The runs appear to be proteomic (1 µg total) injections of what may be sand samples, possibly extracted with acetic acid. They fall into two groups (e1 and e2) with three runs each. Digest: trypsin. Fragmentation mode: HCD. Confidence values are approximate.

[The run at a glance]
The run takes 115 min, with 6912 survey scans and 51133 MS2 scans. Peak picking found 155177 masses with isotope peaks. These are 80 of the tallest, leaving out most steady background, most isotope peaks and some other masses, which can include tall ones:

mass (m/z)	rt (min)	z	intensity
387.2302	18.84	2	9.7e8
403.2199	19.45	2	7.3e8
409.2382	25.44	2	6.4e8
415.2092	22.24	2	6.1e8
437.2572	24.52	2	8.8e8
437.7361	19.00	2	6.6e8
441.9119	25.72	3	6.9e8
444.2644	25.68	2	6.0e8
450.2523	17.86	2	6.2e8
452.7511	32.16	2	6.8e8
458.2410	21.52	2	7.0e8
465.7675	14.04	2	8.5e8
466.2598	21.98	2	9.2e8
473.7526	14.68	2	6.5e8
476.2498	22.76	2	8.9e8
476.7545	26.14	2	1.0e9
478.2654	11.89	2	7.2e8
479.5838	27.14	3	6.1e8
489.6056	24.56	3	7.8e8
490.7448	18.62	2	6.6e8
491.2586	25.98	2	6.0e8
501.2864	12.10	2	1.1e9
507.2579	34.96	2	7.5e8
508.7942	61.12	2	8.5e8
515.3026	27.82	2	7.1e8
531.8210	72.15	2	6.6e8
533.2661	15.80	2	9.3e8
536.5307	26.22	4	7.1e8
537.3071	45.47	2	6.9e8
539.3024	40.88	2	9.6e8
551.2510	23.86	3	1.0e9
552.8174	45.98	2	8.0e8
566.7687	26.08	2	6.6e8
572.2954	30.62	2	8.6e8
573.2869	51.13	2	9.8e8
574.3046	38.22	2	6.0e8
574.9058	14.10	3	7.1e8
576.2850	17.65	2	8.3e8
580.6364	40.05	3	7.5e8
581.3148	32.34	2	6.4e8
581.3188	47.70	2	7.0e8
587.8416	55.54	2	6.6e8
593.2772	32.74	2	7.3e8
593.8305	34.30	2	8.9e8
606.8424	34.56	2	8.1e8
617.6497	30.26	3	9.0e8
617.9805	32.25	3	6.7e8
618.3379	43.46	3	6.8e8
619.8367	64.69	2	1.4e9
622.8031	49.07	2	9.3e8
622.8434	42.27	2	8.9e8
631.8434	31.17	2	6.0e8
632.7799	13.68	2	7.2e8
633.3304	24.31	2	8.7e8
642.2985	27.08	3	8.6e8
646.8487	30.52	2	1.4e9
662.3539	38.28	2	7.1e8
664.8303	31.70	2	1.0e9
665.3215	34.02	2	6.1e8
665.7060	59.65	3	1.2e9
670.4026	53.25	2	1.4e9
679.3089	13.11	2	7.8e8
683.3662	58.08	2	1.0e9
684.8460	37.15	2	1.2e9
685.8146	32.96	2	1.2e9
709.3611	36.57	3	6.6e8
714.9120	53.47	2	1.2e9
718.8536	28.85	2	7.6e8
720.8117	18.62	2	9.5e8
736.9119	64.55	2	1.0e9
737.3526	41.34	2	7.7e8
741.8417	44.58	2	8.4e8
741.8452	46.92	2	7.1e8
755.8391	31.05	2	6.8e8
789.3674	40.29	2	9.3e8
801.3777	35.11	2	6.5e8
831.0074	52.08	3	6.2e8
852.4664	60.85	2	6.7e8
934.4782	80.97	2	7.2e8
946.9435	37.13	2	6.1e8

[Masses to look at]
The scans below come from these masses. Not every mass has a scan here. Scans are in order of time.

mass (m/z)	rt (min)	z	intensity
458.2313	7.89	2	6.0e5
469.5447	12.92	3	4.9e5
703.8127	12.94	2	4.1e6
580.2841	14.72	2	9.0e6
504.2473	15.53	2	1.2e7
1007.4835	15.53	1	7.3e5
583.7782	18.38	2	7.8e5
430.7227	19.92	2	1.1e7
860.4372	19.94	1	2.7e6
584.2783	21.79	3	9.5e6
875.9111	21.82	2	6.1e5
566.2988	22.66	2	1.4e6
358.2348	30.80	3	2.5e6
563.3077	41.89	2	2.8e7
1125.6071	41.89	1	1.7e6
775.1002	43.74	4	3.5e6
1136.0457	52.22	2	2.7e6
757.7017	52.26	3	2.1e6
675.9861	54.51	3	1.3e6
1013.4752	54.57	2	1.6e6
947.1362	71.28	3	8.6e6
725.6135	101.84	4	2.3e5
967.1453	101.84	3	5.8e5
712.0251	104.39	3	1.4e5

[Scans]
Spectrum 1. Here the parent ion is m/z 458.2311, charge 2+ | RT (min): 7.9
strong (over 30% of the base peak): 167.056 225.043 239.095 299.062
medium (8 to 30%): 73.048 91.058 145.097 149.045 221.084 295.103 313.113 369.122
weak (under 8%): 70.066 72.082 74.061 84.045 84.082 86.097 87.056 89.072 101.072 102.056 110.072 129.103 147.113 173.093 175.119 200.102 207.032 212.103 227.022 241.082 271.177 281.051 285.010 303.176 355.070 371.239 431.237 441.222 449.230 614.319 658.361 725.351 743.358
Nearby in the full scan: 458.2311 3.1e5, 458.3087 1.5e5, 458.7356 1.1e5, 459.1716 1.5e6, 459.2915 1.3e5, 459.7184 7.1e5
Peptide call: TAENEPVR
ID confidence: 0.90
Assigned peaks: y1 (175.12), y3 (371.24), y5 (614.32), y6 (743.36), b2 (173.09), y6-H2O (725.35), a1 (74.06), a2 (145.10), p-H2O++ (449.23), imm P (70.07), imm V (72.08), imm E-H2O (84.05), imm N (87.06), imm E (102.06)

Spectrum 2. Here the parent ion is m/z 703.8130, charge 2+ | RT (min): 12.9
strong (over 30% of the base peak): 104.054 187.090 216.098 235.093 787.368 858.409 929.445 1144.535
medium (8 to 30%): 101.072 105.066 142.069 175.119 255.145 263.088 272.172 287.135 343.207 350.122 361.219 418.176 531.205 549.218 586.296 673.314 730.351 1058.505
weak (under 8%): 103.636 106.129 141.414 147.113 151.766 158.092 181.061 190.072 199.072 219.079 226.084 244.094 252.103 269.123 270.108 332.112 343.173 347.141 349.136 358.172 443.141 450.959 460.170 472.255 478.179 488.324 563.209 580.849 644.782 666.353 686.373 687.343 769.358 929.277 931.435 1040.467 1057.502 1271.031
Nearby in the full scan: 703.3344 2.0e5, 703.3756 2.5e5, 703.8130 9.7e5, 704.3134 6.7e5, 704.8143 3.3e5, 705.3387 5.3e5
Peptide call: MMSQAAGGSNEAPR
ID confidence: 0.99
Assigned peaks: y1 (175.12), y2 (272.17), y3 (343.21), y4 (472.26), y5 (586.30), y7 (730.35), y8 (787.37), y9 (858.41), y10 (929.45), y11 (1057.50), y12 (1144.54), b2 (263.09), b3 (350.12), b4 (478.18), b5 (549.22), y1-NH3 (158.09), y2-NH3 (255.15), y8-H2O (769.36), y11-NH3 (1040.47), b3-H2O (332.11), b4-H2O (460.17), b5-H2O (531.21), a2 (235.09), int SQ (216.10), int MS (219.08), int NE-H2O (226.08), int NE (244.09), int SQA-H2O (269.12), int SQA (287.14), int MSQ (347.14), int SQAA (358.17), int MSQA (418.18), imm Q (101.07), imm M (104.05)

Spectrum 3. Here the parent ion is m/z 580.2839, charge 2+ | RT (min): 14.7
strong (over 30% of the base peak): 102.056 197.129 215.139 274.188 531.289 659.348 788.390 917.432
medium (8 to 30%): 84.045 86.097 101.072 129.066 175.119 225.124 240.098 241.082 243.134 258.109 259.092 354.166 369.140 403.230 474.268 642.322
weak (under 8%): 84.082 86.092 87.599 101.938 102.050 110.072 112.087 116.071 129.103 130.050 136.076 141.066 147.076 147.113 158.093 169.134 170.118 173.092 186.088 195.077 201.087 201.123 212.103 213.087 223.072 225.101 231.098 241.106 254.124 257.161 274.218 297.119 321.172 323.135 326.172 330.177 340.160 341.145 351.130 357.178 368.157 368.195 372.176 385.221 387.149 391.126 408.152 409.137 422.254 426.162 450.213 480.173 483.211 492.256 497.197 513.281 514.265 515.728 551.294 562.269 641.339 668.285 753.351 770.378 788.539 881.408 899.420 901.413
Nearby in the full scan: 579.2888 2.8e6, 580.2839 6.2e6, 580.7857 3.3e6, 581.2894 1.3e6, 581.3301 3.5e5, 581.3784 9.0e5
Peptide call: EIEEQGAEVR
ID confidence: 0.99
Assigned peaks: y1 (175.12), y2 (274.19), y3 (403.23), y4 (474.27), y5 (531.29), y6 (659.35), y6++ (330.18), y7 (788.39), y8 (917.43), b2 (243.13), b3 (372.18), y1-NH3 (158.09), y2-NH3 (257.16), y3-H2O (385.22), y5-H2O (513.28), y5-NH3 (514.27), y6-H2O (641.34), y6-NH3 (642.32), y6-H2O++ (321.17), y7-H2O (770.38), y8-H2O (899.42), y8-H2O++ (450.21), b2-H2O (225.12), b3-H2O (354.17), b4-H2O (483.21), b6-H2O (668.29), a1 (102.06), a2 (215.14), int GA (129.07), int AE-CO (173.09), int QG (186.09), int AE (201.09), int EE-CO (231.10), int EQ-H2O (240.10), int EE-H2O (241.08), int EQ (258.11), int EE (259.09), int GAEV (357.18), int EEQ-H2O (369.14), int EEQ (387.15), imm E-H2O (84.05), imm L/I (86.10), imm Q (101.07), imm R-NH3 (112.09)

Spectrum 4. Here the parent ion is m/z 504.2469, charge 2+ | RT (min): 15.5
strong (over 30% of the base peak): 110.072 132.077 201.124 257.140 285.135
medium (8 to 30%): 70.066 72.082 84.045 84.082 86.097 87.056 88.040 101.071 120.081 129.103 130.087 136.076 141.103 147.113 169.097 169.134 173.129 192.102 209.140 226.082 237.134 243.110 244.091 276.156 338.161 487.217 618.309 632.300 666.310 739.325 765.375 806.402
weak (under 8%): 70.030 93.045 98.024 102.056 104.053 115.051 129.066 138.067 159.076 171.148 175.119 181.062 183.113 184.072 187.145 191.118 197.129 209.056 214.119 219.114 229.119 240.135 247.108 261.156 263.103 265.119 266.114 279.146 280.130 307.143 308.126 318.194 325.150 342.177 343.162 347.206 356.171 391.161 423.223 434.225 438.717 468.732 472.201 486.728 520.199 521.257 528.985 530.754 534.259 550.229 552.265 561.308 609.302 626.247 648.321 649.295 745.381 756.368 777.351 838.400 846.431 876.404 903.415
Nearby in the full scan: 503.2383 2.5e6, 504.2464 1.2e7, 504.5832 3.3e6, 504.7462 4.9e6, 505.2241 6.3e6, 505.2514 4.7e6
Peptide call: NQVNEFEK
ID confidence: 0.99
Assigned peaks: y1 (147.11), y2 (276.16), y3 (423.22), y4 (552.27), y5 (666.31), y6 (765.38), b2 (243.11), b3 (342.18), y1-H2O (129.10), y1-NH3 (130.09), y4-H2O (534.26), y7-NH3 (876.40), b2-NH3 (226.08), b3-NH3 (325.15), a1 (87.06), int VNE (343.16), int NEF (391.16), imm V (72.08), imm E-H2O (84.05), imm K-NH3 (84.08), imm Q (101.07), imm E (102.06), imm F (120.08)

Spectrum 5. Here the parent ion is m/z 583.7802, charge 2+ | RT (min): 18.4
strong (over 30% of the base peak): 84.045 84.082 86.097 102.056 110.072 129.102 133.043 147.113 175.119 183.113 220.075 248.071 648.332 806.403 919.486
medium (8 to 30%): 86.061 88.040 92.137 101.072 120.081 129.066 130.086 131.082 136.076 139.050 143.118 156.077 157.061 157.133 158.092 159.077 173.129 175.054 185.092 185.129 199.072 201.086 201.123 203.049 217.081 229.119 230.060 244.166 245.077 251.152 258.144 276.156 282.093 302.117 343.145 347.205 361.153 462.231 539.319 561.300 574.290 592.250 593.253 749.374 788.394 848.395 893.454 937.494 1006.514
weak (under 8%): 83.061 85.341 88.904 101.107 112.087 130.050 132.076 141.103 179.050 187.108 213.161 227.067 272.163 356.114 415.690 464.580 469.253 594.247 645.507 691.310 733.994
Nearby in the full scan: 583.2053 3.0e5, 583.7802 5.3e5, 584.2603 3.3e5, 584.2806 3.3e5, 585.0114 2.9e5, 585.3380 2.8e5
Peptide call: C[+57.0215]SLGTSVDTAR
ID confidence: 0.99
Assigned peaks: y1 (175.12), y3 (347.21), y4 (462.23), y5 (561.30), y6 (648.33), y7 (749.37), y8 (806.40), y9 (919.49), y10 (1006.51), b2 (248.07), b3 (361.15), y1-NH3 (158.09), y8-H2O (788.39), b2-H2O (230.06), b3-H2O (343.15), a1 (133.04), a2 (220.08), int SLG (258.14), int LGT (272.16), imm L/I (86.10), imm D (88.04), imm R-NH3 (112.09)

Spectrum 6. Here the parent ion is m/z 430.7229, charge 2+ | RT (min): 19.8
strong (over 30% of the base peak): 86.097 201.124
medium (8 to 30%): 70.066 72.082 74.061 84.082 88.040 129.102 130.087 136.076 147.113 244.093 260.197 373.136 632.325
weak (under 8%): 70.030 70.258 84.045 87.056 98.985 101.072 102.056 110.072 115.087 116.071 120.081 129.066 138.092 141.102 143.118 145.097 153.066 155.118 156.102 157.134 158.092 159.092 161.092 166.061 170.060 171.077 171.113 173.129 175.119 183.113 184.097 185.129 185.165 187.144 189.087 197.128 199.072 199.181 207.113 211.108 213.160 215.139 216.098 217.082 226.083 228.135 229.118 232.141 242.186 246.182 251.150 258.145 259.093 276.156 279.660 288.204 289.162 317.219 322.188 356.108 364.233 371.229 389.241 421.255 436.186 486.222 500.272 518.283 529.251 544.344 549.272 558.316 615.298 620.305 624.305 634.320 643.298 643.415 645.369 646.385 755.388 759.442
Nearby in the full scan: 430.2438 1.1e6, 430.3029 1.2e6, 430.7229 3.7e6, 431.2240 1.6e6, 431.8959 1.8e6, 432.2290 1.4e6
Peptide call: DLNEEIK
ID confidence: 0.98
Assigned peaks: y1 (147.11), y2 (260.20), y3 (389.24), y4 (518.28), y5 (632.33), b2 (229.12), y1-H2O (129.10), y1-NH3 (130.09), y2-H2O (242.19), y3-H2O (371.23), y4-H2O (500.27), y5-NH3 (615.30), b2-H2O (211.11), a1 (88.04), a2 (201.12), int NE-CO (216.10), int NE-H2O (226.08), int LN (228.14), int NE (244.09), int EE (259.09), int NEE (373.14), int LNEE (486.22), imm E-H2O (84.05), imm K-NH3 (84.08), imm L/I (86.10), imm N (87.06), imm E (102.06)

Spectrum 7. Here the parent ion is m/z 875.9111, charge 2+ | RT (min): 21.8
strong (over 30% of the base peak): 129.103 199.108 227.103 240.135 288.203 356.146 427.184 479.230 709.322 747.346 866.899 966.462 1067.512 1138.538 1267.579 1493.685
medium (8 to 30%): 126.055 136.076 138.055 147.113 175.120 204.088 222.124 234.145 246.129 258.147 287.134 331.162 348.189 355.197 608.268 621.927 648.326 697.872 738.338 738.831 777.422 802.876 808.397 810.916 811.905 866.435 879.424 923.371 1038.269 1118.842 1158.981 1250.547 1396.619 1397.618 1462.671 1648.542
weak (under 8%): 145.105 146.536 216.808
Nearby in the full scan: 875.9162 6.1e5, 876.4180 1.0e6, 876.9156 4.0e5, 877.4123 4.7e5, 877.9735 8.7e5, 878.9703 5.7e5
Peptide call: EKPEEATSAVTEMNSK
ID confidence: 0.99
Assigned peaks: y1 (147.11), y2 (234.15), y3 (348.19), y4 (479.23), y5 (608.27), y6 (709.32), y7 (808.40), y8 (879.42), y9 (966.46), y10 (1067.51), y11 (1138.54), y12 (1267.58), y13 (1396.62), y14 (1493.69), y14++ (747.35), b2 (258.15), b3 (355.20), y1-H2O (129.10), y3-NH3 (331.16), y12-NH3 (1250.55), y14-H2O++ (738.34), y14-NH3++ (738.83), y15-NH3++ (802.88), b2-H2O (240.14), p-H2O++ (866.90), int PE-CO (199.11), int PE (227.10), int PEE (356.15), int PEEA (427.18), y13 isotope (1397.62)

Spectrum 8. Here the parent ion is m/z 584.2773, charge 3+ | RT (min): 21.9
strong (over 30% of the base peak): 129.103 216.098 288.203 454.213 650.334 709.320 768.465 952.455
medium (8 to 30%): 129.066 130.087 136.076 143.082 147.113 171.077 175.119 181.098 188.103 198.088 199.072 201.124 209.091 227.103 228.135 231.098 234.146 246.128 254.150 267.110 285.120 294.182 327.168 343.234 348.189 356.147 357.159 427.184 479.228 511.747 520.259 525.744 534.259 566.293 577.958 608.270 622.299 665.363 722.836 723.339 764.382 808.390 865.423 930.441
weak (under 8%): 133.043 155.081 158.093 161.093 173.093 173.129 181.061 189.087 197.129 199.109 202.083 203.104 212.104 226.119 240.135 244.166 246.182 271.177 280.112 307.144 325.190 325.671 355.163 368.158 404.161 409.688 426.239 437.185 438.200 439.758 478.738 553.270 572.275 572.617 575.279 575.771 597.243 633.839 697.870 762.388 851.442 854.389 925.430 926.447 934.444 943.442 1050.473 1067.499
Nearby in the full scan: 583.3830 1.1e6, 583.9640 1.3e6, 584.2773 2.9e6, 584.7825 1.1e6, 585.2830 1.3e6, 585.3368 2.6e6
Same neutral mass as scan 7, at another charge and at about the same time. Shared peaks include scan 7's y1, y2, y3, y4, y5, y6, y7 and y10.
Peptide call: EKPEEATSAVTEMNSK
ID confidence: 0.99
Assigned peaks: y1 (147.11), y2 (234.15), y3 (348.19), y4 (479.23), y5 (608.27), y6 (709.32), y6++ (355.16), y7 (808.39), y10 (1067.50), y10++ (534.26), b5++ (307.14), b9 (943.44), b11++ (572.28), y1-H2O (129.10), y1-NH3 (130.09), y10-NH3 (1050.47), y10-NH3++ (525.74), b2-H2O (240.14), b8-H2O (854.39), b9-H2O (925.43)

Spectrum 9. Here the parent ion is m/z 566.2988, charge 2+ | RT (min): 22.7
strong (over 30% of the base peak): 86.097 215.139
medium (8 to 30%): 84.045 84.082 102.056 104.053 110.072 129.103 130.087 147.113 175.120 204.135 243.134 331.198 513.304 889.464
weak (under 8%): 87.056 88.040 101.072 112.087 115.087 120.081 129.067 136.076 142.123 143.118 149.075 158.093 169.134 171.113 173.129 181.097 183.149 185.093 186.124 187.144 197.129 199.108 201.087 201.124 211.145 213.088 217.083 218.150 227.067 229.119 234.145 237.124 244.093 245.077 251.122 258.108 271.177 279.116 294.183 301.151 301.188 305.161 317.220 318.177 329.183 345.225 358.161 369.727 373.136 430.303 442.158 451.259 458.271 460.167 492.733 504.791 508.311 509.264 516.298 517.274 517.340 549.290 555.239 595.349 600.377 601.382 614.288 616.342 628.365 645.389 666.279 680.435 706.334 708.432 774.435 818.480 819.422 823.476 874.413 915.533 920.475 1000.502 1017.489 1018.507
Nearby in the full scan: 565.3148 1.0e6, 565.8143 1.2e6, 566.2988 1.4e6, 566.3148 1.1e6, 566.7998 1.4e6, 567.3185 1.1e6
Peptide call: LEDEQSLVAK
ID confidence: 0.99
Assigned peaks: y1 (147.11), y2 (218.15), y3 (317.22), y4 (430.30), y5 (517.34), y6 (645.39), y7 (774.44), y8 (889.46), y9 (1018.51), b2 (243.13), b3 (358.16), y1-H2O (129.10), y1-NH3 (130.09), y2-NH3 (201.12), y6-NH3 (628.37), y9-H2O (1000.50), a2 (215.14), int QSL (329.18), int DEQ (373.14), int DEQS (460.17), imm E-H2O (84.05), imm K-NH3 (84.08), imm L/I (86.10), imm D (88.04), imm Q (101.07), imm E (102.06)

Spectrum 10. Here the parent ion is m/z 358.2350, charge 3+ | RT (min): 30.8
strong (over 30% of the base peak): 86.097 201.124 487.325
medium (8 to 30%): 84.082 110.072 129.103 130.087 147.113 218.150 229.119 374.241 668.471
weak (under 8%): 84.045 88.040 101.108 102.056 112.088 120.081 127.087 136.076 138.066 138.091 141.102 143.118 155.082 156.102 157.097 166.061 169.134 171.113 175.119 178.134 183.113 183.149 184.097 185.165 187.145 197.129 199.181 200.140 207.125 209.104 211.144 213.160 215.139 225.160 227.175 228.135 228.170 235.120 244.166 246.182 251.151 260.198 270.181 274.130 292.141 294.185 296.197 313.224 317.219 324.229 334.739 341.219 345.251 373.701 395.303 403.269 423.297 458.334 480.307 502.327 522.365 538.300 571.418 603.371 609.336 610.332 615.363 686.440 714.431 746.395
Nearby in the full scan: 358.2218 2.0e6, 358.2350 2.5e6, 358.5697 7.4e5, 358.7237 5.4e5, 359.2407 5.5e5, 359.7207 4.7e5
Peptide call: LGPHPLIVVK
ID confidence: 0.99
Assigned peaks: y1 (147.11), y2 (246.18), y3 (345.25), y4 (458.33), y5 (571.42), y6 (668.47), y6++ (334.74), y7++ (403.27), y9++ (480.31), b2 (171.11), b6 (615.36), y1-H2O (129.10), y1-NH3 (130.09), y2-H2O (228.17), a2 (143.12), int GPH (292.14), int PLI (324.23), int PLIV (423.30), int PLIVV (522.37), imm K-NH3 (84.08), imm L/I (86.10), imm K (101.11), imm H (110.07)

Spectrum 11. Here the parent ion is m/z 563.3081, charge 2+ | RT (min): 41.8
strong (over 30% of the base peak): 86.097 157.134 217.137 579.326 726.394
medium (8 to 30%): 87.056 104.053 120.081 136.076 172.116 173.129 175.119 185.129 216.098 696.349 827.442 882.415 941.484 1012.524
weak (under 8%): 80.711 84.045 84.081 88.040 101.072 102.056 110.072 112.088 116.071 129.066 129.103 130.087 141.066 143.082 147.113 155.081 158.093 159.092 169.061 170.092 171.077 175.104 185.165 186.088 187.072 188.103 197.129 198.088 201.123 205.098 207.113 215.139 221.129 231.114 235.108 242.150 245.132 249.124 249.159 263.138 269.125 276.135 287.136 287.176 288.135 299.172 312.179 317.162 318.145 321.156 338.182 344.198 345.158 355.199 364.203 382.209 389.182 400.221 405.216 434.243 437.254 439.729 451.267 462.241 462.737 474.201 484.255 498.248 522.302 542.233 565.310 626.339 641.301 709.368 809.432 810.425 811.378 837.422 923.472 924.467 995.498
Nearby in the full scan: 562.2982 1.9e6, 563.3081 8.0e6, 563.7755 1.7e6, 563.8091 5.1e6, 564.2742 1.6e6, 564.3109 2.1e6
Peptide call: LANTFGALYR
ID confidence: 0.99
Assigned peaks: y1 (175.12), y2 (338.18), y3 (451.27), y4 (522.30), y5 (579.33), y6 (726.39), y7 (827.44), y8 (941.48), y9 (1012.52), b2 (185.13), b3 (299.17), b4 (400.22), y1-NH3 (158.09), y2-NH3 (321.16), y3-NH3 (434.24), y6-NH3 (709.37), y7-H2O (809.43), y7-H2O++ (405.22), y8-H2O (923.47), y8-NH3 (924.47), y8-H2O++ (462.24), y8-NH3++ (462.74), y9-NH3 (995.50), y9-NH3++ (498.25), b4-H2O (382.21), a2 (157.13), int GA-CO (101.07), int GA (129.07), int AN (186.09), int NT-CO (188.10), int NT-H2O (198.09), int FG (205.10), int NT (216.10), int TF-CO (221.13), int TF-H2O (231.11), int GAL (242.15), int TF (249.12), int ANT-H2O (269.13), int FGA (276.14), int ANT (287.14), imm L/I (86.10), imm N (87.06), imm R-NH3 (112.09), imm F (120.08), imm Y (136.08)

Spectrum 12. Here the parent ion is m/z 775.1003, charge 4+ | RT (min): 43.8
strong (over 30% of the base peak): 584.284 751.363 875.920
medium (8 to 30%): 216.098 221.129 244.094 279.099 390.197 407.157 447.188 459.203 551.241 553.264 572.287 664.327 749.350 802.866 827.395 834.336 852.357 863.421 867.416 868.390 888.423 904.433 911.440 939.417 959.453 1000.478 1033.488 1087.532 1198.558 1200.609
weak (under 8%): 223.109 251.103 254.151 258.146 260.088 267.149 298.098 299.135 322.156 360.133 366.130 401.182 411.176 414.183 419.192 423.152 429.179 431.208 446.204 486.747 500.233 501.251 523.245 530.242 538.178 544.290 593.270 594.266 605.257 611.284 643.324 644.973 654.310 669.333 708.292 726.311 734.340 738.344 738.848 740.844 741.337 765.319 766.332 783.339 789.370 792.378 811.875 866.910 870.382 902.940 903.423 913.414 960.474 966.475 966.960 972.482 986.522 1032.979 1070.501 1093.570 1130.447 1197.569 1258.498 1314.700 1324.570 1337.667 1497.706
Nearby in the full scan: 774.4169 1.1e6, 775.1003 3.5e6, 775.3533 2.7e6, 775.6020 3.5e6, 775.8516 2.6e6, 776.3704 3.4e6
Peptide call: QSTFFDGSYDQAPGVC[+57.0215]HIQAHPTYNEK
ID confidence: 0.99
Assigned peaks: y3 (390.20), y4 (553.26), y5 (654.31), y6 (751.36), y7 (888.42), y8 (959.45), y10 (1200.61), y11 (1337.67), y11++ (669.33), y12 (1497.71), y12++ (749.35), y14++ (827.40), y15++ (875.92), y15+++ (584.28), y16++ (911.44), y18++ (1032.98), b2 (216.10), b5 (611.28), b6 (726.31), b7 (783.34), y2-H2O (258.15), y6-NH3 (734.34), y9-NH3 (1070.50), y12-NH3++ (740.84), y15-H2O++ (866.91), y15-NH3++ (867.42), y17-NH3++ (966.96), b3-H2O (299.14), b4-H2O (446.20), b4-NH3 (447.19), b5-H2O (593.27), b6-H2O (708.29), b7-H2O (765.32), b8-H2O (852.36), b10-H2O (1130.45), b11-H2O (1258.50), int SY-CO (223.11), int DQ (244.09), int SY (251.10), int PGV (254.15), int DGS (260.09), int YD (279.10), int C[+57.0215]H (298.10), int SYD (366.13), int YDQ (407.16), int PGVC[+57.0215] (414.18), int DGSY (423.15), int PGVC[+57.0215]H (551.24), int PTYNE (605.26), int PGVC[+57.0215]HI (664.33), y18++ isotope (1033.49)

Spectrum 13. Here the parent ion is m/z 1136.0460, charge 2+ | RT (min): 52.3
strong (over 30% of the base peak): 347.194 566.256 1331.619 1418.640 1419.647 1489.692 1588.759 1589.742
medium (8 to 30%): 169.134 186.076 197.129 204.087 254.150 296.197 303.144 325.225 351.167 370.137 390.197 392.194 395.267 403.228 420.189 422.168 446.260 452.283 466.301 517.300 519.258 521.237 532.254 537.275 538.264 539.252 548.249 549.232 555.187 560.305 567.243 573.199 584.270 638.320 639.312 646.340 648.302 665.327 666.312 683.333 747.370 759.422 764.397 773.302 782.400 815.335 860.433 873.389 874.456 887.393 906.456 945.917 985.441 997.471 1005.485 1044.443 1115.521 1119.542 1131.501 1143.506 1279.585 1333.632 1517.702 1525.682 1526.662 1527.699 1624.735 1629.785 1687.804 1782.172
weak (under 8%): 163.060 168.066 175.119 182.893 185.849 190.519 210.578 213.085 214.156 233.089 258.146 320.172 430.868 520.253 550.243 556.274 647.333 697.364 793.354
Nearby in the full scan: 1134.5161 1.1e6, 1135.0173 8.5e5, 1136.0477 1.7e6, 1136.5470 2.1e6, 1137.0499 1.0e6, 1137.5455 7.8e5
Peptide call: ESNGPVVVASPDGGMDIEAVAEK
ID confidence: 0.99
Assigned peaks: y3 (347.19), y4 (446.26), y5 (517.30), y6 (646.34), y7 (759.42), y8 (874.46), y9 (1005.49), y11 (1119.54), y13 (1331.62), y13++ (666.31), y14 (1418.64), y15 (1489.69), y16 (1588.76), y17 (1687.80), b6 (584.27), b7 (683.33), b8 (782.40), y2-H2O (258.15), b4-H2O (370.14), b6-H2O (566.26), b6-NH3 (567.24), b7-H2O (665.33), b8-H2O (764.40), a6 (556.27), int PV-CO (169.13), int PV (197.13), int PD (213.09), int GPV (254.15), int PVV (296.20), int PVVV (395.27), int PVVVA (466.30), int PDGGMD (573.20), y14 isotope (1419.65)

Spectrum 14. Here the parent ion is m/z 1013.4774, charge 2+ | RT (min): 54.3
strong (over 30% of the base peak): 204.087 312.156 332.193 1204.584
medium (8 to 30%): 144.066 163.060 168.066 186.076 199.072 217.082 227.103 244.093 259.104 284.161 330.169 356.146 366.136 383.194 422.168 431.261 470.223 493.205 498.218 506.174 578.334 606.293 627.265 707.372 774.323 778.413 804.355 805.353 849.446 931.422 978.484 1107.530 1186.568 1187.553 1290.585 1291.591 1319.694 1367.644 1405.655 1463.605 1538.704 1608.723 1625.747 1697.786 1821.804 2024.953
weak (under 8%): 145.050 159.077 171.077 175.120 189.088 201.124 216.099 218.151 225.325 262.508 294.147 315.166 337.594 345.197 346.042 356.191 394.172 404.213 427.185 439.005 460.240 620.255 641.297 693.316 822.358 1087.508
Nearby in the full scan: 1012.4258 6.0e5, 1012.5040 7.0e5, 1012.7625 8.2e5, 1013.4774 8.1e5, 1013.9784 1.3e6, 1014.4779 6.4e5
Peptide call: ESIASGNYPEEAAEFVNAK
ID confidence: 0.99
Assigned peaks: y2 (218.15), y3 (332.19), y4 (431.26), y5 (578.33), y6 (707.37), y7 (778.41), y8 (849.45), y9 (978.48), y10 (1107.53), y11 (1204.58), y12 (1367.64), y14 (1538.70), y15 (1625.75), b2 (217.08), b3 (330.17), b8 (822.36), y2-NH3 (201.12), y3-NH3 (315.17), y11-H2O (1186.57), y11-NH3 (1187.55), y15-NH3 (1608.72), b2-H2O (199.07), b3-H2O (312.16), b4-H2O (383.19), b5-H2O (470.22), b7-H2O (641.30), b8-H2O (804.36), a2 (189.09), int AS (159.08), int ASG (216.10), int PE (227.10), int SGN (259.10), int PEE (356.15), int SGNY (422.17), int PEEA (427.19), int PEEAA (498.22), int PEEAAE (627.27)

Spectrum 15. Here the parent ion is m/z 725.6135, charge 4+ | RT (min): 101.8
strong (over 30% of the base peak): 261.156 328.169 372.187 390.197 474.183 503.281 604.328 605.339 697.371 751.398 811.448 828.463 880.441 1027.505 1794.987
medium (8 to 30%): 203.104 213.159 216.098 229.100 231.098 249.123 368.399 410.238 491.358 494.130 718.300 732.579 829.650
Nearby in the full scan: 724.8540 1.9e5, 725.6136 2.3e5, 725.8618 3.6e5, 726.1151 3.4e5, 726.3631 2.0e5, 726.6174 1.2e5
Peptide call: VLSQWTLPMVLMTEQDFEFTLENK
ID confidence: 0.90
Assigned peaks: y2 (261.16), y3 (390.20), y4 (503.28), y5 (604.33), y6 (751.40), y7 (880.44), y8 (1027.51), b2 (213.16), b7 (828.46), y3-H2O (372.19), b4-H2O (410.24), b6-H2O (697.37), int TE-CO (203.10), int SQ (216.10), int PM (229.10), int TE (231.10), int FT (249.12), int PMV (328.17), int TEQD (474.18)

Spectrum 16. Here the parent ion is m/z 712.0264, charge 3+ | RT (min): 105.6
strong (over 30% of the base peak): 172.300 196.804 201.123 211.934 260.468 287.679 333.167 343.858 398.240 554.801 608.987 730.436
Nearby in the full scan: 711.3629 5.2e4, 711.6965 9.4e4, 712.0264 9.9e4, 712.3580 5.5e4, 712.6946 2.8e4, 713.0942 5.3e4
Peptide call: VTFALPDDAETEDTGVLNVK
ID confidence: 0.40
Assigned peaks: y7 (730.44), b2 (201.12)

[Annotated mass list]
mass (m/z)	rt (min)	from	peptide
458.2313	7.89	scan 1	TAENEPVR
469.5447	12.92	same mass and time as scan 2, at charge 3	MMSQAAGGSNEAPR
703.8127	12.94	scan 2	MMSQAAGGSNEAPR
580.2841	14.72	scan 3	EIEEQGAEVR
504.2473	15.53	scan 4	NQVNEFEK
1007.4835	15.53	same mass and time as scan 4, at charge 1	NQVNEFEK
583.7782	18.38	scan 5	C[+57.0215]SLGTSVDTAR
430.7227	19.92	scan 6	DLNEEIK
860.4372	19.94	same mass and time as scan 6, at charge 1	DLNEEIK
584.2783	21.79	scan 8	EKPEEATSAVTEMNSK
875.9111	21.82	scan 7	EKPEEATSAVTEMNSK
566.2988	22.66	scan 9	LEDEQSLVAK
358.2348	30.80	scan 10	LGPHPLIVVK
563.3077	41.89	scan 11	LANTFGALYR
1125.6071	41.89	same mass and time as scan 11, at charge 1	LANTFGALYR
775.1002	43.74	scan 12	QSTFFDGSYDQAPGVC[+57.0215]HIQAHPTYNEK
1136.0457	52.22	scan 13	ESNGPVVVASPDGGMDIEAVAEK
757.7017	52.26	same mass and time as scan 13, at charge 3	ESNGPVVVASPDGGMDIEAVAEK
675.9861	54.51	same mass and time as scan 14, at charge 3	ESIASGNYPEEAAEFVNAK
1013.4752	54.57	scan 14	ESIASGNYPEEAAEFVNAK
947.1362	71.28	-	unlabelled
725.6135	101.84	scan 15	VLSQWTLPMVLMTEQDFEFTLENK
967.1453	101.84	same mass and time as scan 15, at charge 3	VLSQWTLPMVLMTEQDFEFTLENK
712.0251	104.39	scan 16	VTFALPDDAETEDTGVLNVK (only a guess)